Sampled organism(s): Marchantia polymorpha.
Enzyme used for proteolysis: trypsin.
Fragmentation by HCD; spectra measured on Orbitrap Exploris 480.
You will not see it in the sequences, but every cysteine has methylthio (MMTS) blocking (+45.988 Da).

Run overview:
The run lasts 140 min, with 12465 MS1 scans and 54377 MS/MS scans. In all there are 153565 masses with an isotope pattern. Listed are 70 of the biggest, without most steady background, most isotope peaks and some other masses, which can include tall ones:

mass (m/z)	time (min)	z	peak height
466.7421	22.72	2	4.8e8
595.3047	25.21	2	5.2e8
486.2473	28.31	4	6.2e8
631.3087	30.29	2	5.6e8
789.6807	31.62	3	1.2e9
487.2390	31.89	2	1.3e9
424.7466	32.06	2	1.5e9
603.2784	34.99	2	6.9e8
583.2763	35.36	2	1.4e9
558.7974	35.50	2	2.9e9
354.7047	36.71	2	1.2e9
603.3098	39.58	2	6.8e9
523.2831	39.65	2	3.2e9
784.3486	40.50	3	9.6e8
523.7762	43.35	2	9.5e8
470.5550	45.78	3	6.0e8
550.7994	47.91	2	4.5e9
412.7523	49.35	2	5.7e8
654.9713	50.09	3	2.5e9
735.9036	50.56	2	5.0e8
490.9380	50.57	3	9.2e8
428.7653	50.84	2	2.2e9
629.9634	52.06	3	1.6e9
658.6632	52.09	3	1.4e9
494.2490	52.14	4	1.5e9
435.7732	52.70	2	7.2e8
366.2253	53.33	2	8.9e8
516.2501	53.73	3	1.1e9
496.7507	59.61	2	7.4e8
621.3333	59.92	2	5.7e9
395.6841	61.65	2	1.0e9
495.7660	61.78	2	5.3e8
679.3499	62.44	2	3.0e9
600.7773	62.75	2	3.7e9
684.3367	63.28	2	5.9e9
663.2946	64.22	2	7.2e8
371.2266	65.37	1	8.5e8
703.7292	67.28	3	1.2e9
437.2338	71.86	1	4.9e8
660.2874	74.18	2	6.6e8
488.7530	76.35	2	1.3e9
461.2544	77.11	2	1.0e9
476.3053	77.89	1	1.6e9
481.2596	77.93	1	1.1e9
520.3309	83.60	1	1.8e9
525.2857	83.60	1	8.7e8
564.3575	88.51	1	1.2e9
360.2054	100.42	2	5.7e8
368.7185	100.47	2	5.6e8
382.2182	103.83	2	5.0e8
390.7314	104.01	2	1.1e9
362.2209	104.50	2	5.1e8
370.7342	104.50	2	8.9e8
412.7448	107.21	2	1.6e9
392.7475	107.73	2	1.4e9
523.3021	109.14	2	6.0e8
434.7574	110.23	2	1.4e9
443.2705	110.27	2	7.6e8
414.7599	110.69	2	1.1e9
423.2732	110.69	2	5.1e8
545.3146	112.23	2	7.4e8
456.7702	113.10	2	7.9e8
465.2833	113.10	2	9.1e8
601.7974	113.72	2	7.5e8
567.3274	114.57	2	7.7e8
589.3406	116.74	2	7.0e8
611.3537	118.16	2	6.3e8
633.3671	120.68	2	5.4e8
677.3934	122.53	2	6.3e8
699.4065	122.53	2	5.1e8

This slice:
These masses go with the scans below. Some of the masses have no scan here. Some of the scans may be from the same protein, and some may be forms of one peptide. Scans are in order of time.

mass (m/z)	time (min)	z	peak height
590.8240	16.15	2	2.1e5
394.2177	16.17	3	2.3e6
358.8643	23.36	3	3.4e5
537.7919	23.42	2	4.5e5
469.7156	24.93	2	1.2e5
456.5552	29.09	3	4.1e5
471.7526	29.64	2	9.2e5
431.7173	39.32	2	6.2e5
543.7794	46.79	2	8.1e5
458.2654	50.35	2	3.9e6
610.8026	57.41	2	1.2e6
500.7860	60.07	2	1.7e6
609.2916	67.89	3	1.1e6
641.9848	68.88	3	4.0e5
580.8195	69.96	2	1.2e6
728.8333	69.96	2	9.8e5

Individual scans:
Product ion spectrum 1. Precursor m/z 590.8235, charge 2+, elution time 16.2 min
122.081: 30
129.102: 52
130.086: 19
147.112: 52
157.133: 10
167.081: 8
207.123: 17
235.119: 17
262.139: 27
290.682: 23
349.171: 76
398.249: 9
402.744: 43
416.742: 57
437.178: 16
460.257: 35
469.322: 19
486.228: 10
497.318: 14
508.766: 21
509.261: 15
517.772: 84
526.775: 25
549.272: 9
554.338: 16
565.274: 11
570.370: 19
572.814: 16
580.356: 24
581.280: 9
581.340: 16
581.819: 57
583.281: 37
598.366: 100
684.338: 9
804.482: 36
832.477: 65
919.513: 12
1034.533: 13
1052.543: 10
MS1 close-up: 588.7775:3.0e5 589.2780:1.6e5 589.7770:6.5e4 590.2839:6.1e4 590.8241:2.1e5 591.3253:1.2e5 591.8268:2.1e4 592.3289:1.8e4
Potential peptides:
* RLQVTPHSDK	confident
From: Protein kinase domain-containing protein (AXG93_1629s1070, A0A176WDN2)
What each peak is: y_1-H2O 129.102; y_1-NH3 130.086; y_1 147.112; int PH-CO 207.123; int PH 235.119; y_2 262.139; b_5-H2O 2+ 290.682; y_3 349.171; b_3 398.249; b_7 2+ 416.742; int PHSD 437.178; b_8 2+ 460.257; a_4 469.322; y_4 486.228; b_4 497.318; b_9-H2O 2+ 508.766; b_9-NH3 2+ 509.261; b_9 2+ 517.772; y_5-H2O 565.274; a_5 570.370; b_5-H2O 580.356; b_5-NH3 581.340; parent-H2O 2+ 581.819; y_5 583.281; b_5 598.366; a_7 804.482; b_7 832.477; b_8 919.513; b_9 1034.533

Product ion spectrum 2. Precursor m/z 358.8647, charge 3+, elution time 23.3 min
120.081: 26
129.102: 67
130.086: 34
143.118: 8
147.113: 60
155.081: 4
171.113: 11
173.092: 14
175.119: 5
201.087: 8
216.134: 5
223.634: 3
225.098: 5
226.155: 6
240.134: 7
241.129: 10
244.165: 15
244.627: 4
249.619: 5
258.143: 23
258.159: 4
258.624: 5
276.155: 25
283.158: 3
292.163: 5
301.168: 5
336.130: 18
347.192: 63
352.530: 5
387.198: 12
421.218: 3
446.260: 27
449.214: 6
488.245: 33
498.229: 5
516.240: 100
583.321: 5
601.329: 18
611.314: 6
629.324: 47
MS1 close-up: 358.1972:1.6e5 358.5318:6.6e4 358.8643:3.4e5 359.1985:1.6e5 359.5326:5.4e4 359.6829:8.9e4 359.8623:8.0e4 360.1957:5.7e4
Potential peptides:
* TREELVAEK	confident
From: Glucose-6-phosphate isomerase (AXG93_4893s1020, A0A176WKM1)
What each peak is: y_1-H2O 129.102; y_1-NH3 130.086; int VA-CO 143.118; y_1 147.113; int VA 171.113; int AE-CO 173.092; int AE 201.087; y_4 2+ 223.634; b_2-NH3 241.129; b_4-H2O 2+ 249.619; y_2-H2O 258.143; b_2 258.159; b_4 2+ 258.624; y_2 276.155; y_3 347.192; b_3 387.198; y_4 446.260; a_4 488.245; b_4-H2O 498.229; b_4 516.240; a_5 601.329; b_5-H2O 611.314; b_5 629.324

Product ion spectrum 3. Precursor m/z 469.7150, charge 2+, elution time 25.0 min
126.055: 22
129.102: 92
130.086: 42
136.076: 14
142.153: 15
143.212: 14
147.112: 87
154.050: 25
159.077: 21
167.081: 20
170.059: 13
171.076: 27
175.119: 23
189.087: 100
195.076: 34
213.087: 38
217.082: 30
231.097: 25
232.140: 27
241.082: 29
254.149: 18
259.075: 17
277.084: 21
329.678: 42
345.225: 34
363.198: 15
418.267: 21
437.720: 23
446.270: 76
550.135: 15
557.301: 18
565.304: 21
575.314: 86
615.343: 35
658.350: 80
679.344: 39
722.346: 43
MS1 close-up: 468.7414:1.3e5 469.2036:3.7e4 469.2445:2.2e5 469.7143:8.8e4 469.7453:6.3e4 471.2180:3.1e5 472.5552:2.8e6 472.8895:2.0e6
Potential peptides:
* SEM(+15.99)ETLGR	confident
From: Protein kinase domain-containing protein (AXG93_1629s1070, A0A176WDN2)
What each peak is: y_1 175.119; a_2 189.087; b_2 217.082; y_2 232.140; y_3 345.225; parent-CH4SO 2+ 437.720; y_4 446.270; y_5-H2O 557.301; y_5 575.314; y_6-CH4SO 658.350; y_6 722.346

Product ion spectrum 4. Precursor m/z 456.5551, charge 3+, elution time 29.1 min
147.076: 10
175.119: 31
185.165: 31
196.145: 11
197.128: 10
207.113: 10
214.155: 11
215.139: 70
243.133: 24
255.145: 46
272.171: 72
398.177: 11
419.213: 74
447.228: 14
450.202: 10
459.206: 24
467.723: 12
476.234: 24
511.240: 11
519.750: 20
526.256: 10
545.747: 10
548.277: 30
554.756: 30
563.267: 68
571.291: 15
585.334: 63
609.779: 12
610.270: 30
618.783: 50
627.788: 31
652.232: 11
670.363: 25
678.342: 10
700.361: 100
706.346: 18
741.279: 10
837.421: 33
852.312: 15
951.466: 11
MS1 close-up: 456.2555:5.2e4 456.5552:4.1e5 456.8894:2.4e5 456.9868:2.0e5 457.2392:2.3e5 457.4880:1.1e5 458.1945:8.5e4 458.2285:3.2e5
Potential peptides:
* IESSNHDEAIPR	confident
From: Cation efflux protein transmembrane domain-containing protein (AXG93_4324s1050, A0A176VZW9)
What each peak is: y_1 175.119; a_2 215.139; b_2 243.133; y_2-NH3 255.145; y_2 272.171; y_7 2+ 419.213; y_8-NH3 2+ 467.723; y_8 2+ 476.234; y_9-NH3 2+ 511.240; y_9 2+ 519.750; y_10-NH3 2+ 554.756; y_10 2+ 563.267; y_5 585.334; y_11-H2O 2+ 618.783; y_11 2+ 627.788; y_6 700.361; y_7 837.421; y_8 951.466

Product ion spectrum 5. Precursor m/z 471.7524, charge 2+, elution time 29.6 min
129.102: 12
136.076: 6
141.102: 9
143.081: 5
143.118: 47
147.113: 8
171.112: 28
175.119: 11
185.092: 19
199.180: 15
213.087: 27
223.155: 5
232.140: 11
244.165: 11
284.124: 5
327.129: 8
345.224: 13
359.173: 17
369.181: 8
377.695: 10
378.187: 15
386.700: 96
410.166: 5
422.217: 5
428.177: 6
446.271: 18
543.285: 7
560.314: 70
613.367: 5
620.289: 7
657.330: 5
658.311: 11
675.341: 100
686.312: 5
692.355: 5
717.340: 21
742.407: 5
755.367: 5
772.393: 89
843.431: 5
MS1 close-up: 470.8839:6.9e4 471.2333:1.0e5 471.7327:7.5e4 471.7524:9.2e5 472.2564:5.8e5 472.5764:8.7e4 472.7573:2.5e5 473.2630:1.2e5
Potential peptides:
* VAPDNTIGR	confident
From: Eukaryotic translation initiation factor 3 subunit F (AXG93_3719s1290, A0A176VM70)
What each peak is: a_2 143.118; b_2 171.112; y_1 175.119; int PD-CO 185.092; int PD 213.087; y_2 232.140; int APD 284.124; int PDN 327.129; y_3 345.224; y_7-H2O 2+ 377.695; y_7-NH3 2+ 378.187; y_7 2+ 386.700; y_8 2+ 422.217; int PDNT 428.177; y_4 446.271; y_5-NH3 543.285; y_5 560.314; y_6-H2O 657.330; y_6-NH3 658.311; y_6 675.341; y_7-NH3 755.367; y_7 772.393; y_8 843.431

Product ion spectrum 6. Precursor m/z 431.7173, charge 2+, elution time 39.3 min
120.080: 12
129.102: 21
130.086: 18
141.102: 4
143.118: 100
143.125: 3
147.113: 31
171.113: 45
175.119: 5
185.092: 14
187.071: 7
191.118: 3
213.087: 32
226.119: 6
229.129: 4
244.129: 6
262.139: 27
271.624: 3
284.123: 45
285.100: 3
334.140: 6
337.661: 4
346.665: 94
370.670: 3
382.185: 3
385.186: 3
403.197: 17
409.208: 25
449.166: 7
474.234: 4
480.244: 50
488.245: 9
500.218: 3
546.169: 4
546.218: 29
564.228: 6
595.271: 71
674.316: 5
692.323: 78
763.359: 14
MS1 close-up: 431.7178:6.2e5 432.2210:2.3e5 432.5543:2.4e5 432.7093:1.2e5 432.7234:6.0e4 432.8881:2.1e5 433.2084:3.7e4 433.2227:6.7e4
Potential peptides:
* VAPDAFDK	confident
From: Eukaryotic translation initiation factor 3 subunit F (AXG93_3719s1290, A0A176VM70)
What each peak is: F immonium 120.080; y_1-H2O 129.102; y_1-NH3 130.086; a_2 143.118; y_1 147.113; b_2 171.113; int PD-CO 185.092; int DA 187.071; int PD 213.087; y_2-H2O 244.129; y_2 262.139; int APD 284.123; int DAF 334.140; y_6-H2O 2+ 337.661; y_6 2+ 346.665; y_7 2+ 382.185; y_3 409.208; int DAFD 449.166; y_4 480.244; int PDAFD 546.218; y_5 595.271; y_6-H2O 674.316; y_6 692.323; y_7 763.359

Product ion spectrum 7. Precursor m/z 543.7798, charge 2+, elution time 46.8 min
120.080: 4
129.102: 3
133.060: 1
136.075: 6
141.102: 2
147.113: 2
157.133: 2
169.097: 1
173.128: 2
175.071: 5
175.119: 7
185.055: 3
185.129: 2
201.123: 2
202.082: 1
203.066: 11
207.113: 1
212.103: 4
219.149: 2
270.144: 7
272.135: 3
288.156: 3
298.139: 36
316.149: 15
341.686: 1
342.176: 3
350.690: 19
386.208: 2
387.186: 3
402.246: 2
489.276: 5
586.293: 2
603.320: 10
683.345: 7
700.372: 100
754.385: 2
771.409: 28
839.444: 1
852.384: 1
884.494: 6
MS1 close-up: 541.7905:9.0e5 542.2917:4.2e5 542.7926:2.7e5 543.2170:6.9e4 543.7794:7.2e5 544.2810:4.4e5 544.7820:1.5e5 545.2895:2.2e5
Potential peptides:
* DSLAPNSLNR	confident
From: Cation efflux protein transmembrane domain-containing protein (AXG93_4324s1050, A0A176VZW9)
What each peak is: int AP-CO 141.102; int LA-CO 157.133; int AP 169.097; int SL-CO 173.128; a_2 175.071; y_1 175.119; b_2-H2O 185.055; int LA 185.129; int SL 201.123; int NS 202.082; b_2 203.066; int PN 212.103; y_2-NH3 272.135; a_3 288.156; b_3-H2O 298.139; b_3 316.149; y_6-H2O 2+ 341.686; y_6-NH3 2+ 342.176; y_6 2+ 350.690; y_7 2+ 386.208; b_4 387.186; y_3 402.246; y_4 489.276; y_5-NH3 586.293; y_5 603.320; y_6-NH3 683.345; y_6 700.372; y_7-NH3 754.385; y_7 771.409; y_8 884.494

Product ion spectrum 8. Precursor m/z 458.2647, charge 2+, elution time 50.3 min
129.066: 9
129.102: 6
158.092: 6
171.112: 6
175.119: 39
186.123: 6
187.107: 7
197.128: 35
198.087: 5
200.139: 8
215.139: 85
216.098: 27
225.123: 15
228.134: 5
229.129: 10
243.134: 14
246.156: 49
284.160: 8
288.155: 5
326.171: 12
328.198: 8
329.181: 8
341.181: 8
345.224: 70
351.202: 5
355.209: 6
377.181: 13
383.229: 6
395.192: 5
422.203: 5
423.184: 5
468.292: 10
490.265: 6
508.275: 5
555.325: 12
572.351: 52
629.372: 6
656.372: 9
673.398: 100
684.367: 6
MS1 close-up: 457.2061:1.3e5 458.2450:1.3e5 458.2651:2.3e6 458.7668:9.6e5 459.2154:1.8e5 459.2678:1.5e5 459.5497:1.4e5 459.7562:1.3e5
Potential peptides:
* ELTNIVAR	fairly confident
From: Phospholipid-transporting ATPase (AXG93_2931s1520, A0A176VVT2)
What each peak is: y_1-NH3 158.092; int VA 171.112; y_1 175.119; int TN-H2O 198.087; int NI-CO 200.139; a_2 215.139; int TN 216.098; b_2-H2O 225.123; int NI 228.134; y_2-NH3 229.129; b_2 243.134; y_2 246.156; b_3-H2O 326.171; y_3-NH3 328.198; int LTN 329.181; y_3 345.224; y_5-NH3 555.325; y_5 572.351; y_6-NH3 656.372; y_6 673.398

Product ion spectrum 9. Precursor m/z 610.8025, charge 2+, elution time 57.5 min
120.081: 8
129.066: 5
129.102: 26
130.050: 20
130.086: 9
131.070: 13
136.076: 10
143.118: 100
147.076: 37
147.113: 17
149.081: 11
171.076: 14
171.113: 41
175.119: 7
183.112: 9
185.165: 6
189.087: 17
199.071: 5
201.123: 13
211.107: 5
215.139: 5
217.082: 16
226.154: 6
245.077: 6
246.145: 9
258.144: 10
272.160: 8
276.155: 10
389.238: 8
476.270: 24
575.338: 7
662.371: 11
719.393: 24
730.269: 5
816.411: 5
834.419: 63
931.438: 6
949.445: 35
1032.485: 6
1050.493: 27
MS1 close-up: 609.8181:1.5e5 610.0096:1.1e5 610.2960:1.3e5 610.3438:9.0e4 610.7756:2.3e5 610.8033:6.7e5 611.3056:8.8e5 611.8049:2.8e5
Potential peptides:
* GLTDN(+0.98)GSVSLEK	confident
From: Protein kinase domain-containing protein (AXG93_1629s1070, A0A176WDN2)
What each peak is: y_1-H2O 129.102; y_1-NH3 130.086; a_2 143.118; y_1 147.113; b_2 171.113; int SL-H2O 183.112; int TD-CO 189.087; int TD-H2O 199.071; int SL 201.123; int LT 215.139; int TD 217.082; y_2-H2O 258.144; b_3 272.160; y_2 276.155; y_3 389.238; y_4 476.270; y_5 575.338; y_6 662.371; y_7 719.393; y_8-H2O 816.411; y_8 834.419; y_9-H2O 931.438; y_9 949.445; y_10-H2O 1032.485; y_10 1050.493

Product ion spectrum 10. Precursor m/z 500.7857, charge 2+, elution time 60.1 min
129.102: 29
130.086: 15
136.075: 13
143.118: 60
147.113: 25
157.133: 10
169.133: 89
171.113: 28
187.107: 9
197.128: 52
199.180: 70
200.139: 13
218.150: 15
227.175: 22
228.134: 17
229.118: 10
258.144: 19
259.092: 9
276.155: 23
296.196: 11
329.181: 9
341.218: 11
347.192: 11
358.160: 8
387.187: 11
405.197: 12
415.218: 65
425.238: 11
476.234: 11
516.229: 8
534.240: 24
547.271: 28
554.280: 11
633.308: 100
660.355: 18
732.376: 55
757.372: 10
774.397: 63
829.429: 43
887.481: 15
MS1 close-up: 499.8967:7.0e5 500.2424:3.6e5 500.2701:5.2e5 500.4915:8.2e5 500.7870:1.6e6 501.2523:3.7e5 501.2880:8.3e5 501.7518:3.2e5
Potential peptides:
* LLNLAEEAK	confident
From: Glucose-6-phosphate isomerase (AXG93_4893s1020, A0A176WKM1)
What each peak is: y_1-H2O 129.102; y_1-NH3 130.086; y_1 147.113; a_2 199.180; y_2-H2O 200.139; y_2 218.150; b_2 227.175; y_3-H2O 329.181; b_3 341.218; y_3 347.192; y_4 476.234; y_5 547.271; y_6 660.355; y_7-NH3 757.372; y_7 774.397; y_8 887.481

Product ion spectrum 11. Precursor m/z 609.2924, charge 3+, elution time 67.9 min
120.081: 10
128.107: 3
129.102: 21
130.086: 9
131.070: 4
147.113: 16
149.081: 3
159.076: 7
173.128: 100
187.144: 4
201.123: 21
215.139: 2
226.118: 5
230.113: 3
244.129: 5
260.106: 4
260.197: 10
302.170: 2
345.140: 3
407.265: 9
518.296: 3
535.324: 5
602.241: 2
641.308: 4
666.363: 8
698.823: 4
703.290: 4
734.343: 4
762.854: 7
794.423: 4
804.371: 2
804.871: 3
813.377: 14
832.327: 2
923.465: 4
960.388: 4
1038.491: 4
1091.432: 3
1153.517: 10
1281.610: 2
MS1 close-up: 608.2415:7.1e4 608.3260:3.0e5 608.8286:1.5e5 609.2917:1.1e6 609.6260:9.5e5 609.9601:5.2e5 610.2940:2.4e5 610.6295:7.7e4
Potential peptides:
* SLTGADKDDEQMQFLK	confident
From: Protein kinase domain-containing protein (AXG93_1629s1070, A0A176WDN2)
What each peak is: F immonium 120.081; y_1-H2O 129.102; y_1-NH3 130.086; y_1 147.113; int TG 159.076; a_2 173.128; int LT-CO 187.144; b_2 201.123; int LT 215.139; int TGA 230.113; int DK 244.129; int QM 260.106; y_2 260.197; b_3 302.170; int TGAD 345.140; y_3 407.265; y_4-NH3 518.296; y_4 535.324; y_10 2+ 641.308; y_5 666.363; y_11 2+ 698.823; y_12 2+ 734.343; y_13 2+ 762.854; y_6 794.423; y_14-H2O 2+ 804.371; y_14-H2O 2+ 13C 804.871; y_14 2+ 813.377; y_7 923.465; y_8 1038.491; y_9 1153.517; y_10 1281.610

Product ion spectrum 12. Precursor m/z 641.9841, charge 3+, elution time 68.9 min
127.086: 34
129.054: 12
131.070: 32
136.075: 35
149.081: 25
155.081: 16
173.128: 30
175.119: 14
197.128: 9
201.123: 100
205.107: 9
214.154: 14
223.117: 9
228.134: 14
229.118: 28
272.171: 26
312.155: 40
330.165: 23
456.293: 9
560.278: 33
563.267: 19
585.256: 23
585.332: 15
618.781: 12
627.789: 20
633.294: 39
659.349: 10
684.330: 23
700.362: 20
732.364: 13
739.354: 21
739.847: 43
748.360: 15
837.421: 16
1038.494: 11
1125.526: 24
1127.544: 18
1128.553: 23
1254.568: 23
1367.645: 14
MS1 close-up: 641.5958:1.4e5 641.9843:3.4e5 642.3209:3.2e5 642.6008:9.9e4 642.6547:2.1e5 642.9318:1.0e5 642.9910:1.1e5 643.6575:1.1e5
Compared with scan 4, this peptide measures about 556.29 Da heavier. Recurring here: scan 4's y_1, y_2, y_5, y_6, y_7, y_10 2+ and y_11 2+.
Potential peptides:
* DLTVQIESSNHDEAIPR	confident
From: Cation efflux protein transmembrane domain-containing protein (AXG93_4324s1050, A0A176VZW9)
What each peak is: y_1 175.119; a_2 201.123; int VQ 228.134; b_2 229.118; y_2 272.171; b_3-H2O 312.155; b_3 330.165; y_4 456.293; y_10 2+ 563.267; y_5 585.332; y_11-H2O 2+ 618.781; y_11 2+ 627.789; y_12 2+ 684.330; y_6 700.362; y_13-H2O 2+ 739.354; y_13-NH3 2+ 739.847; y_13 2+ 748.360; y_7 837.421; y_9 1038.494; y_10 1125.526; y_11 1254.568; y_12 1367.645

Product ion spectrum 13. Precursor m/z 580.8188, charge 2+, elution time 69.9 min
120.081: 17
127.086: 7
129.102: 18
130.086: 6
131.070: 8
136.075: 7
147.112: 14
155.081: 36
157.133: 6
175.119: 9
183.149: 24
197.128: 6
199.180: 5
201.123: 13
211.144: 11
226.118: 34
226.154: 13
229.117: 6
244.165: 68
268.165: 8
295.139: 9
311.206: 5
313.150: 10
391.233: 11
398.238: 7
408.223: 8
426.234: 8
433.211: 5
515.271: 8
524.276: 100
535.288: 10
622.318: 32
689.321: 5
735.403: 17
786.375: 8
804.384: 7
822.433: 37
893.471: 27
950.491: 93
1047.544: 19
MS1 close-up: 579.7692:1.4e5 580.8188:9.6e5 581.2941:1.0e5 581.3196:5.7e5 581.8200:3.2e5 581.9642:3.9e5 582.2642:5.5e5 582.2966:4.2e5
Potential peptides:
* LPGASLSGSFPK	confident
From: Protein kinase domain-containing protein (AXG93_1629s1070, A0A176WDN2)
What each peak is: F immonium 120.081; int PG-CO 127.086; y_1-H2O 129.102; y_1-NH3 130.086; y_1 147.112; int PG 155.081; a_2 183.149; int SL 201.123; b_2 211.144; int PGA 226.118; y_2-H2O 226.154; y_2 244.165; b_3 268.165; int PGAS 313.150; y_3 391.233; a_5 398.238; b_5-H2O 408.223; b_5 426.234; y_11-H2O 2+ 515.271; y_11 2+ 524.276; y_5 535.288; y_6 622.318; y_7 735.403; y_8 822.433; y_9 893.471; y_10 950.491; y_11 1047.544

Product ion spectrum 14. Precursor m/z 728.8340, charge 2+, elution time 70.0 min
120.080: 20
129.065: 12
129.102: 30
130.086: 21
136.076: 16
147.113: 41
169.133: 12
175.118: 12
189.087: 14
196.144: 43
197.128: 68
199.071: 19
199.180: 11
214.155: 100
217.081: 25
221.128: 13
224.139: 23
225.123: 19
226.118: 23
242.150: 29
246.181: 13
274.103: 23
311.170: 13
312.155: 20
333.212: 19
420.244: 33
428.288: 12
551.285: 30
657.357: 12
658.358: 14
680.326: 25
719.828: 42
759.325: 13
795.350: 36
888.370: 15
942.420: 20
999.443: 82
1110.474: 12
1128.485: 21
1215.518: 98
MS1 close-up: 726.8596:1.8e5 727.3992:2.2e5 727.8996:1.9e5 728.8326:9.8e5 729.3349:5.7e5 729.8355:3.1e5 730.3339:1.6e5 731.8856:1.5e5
Potential peptides:
* QLSEGFDEMSSVK	confident
From: Phospholipid-transporting ATPase (AXG93_2931s1520, A0A176VVT2)
What each peak is: F immonium 120.080; y_1-H2O 129.102; y_1-NH3 130.086; y_1 147.113; int SE-CO 189.087; int SE-H2O 199.071; a_2 214.155; int SE 217.081; b_2-H2O 224.139; b_2-NH3 225.123; b_2 242.150; y_2 246.181; int SEG 274.103; b_3-H2O 311.170; b_3-NH3 312.155; y_3 333.212; y_4 420.244; y_5 551.285; y_6 680.326; parent-H2O 2+ 719.828; b_7-H2O 759.325; y_7 795.350; b_8-H2O 888.370; y_8 942.420; y_9 999.443; y_10-H2O 1110.474; y_10 1128.485; y_11 1215.518

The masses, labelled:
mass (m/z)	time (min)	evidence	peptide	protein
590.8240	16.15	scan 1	RLQVTPHSDK	Protein kinase domain-containing protein (A0A176WDN2)
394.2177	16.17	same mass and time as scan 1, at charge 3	RLQVTPHSDK	Protein kinase domain-containing protein (A0A176WDN2)
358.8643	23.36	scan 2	TREELVAEK	Glucose-6-phosphate isomerase (A0A176WKM1)
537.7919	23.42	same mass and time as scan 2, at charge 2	TREELVAEK	Glucose-6-phosphate isomerase (A0A176WKM1)
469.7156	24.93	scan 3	SEM(+15.99)ETLGR	Protein kinase domain-containing protein (A0A176WDN2)
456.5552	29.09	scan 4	IESSNHDEAIPR	Cation efflux protein transmembrane domain-containing protein (A0A176VZW9)
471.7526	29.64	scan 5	VAPDNTIGR	Eukaryotic translation initiation factor 3 subunit F (A0A176VM70)
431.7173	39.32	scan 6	VAPDAFDK	Eukaryotic translation initiation factor 3 subunit F (A0A176VM70)
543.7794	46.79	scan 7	DSLAPNSLNR	Cation efflux protein transmembrane domain-containing protein (A0A176VZW9)
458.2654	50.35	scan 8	ELTNIVAR	Phospholipid-transporting ATPase (A0A176VVT2)
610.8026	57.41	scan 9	GLTDN(+0.98)GSVSLEK	Protein kinase domain-containing protein (A0A176WDN2)
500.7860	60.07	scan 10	LLNLAEEAK	Glucose-6-phosphate isomerase (A0A176WKM1)
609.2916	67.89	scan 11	SLTGADKDDEQMQFLK	Protein kinase domain-containing protein (A0A176WDN2)
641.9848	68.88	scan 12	DLTVQIESSNHDEAIPR	Cation efflux protein transmembrane domain-containing protein (A0A176VZW9)
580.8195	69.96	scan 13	LPGASLSGSFPK	Protein kinase domain-containing protein (A0A176WDN2)
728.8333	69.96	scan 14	QLSEGFDEMSSVK	Phospholipid-transporting ATPase (A0A176VVT2)

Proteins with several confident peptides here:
- Scans 1, 3, 9, 11 and 13: 5 peptides of Protein kinase domain-containing protein (AXG93_1629s1070, A0A176WDN2). These scans cover residues 234-245, 483-492, 496-503, 560-571 and 718-733 of its 791 residues.
- Scans 2 and 10: 2 peptides of Glucose-6-phosphate isomerase (AXG93_4893s1020, A0A176WKM1). These scans cover residues 142-150 and 523-531 of its 653 residues.
- Scans 4, 7 and 12: 3 peptides of Cation efflux protein transmembrane domain-containing protein (AXG93_4324s1050, A0A176VZW9). These scans cover residues 353-362 and 672-688 of its 689 residues.
- Scans 5 and 6: 2 peptides of Eukaryotic translation initiation factor 3 subunit F (AXG93_3719s1290, A0A176VM70). These scans cover residues 222-230 and 242-249 of its 285 residues.
- Scans 8 and 14: 2 peptides of Phospholipid-transporting ATPase (AXG93_2931s1520, A0A176VVT2). These scans cover residues 774-794 of its 1317 residues.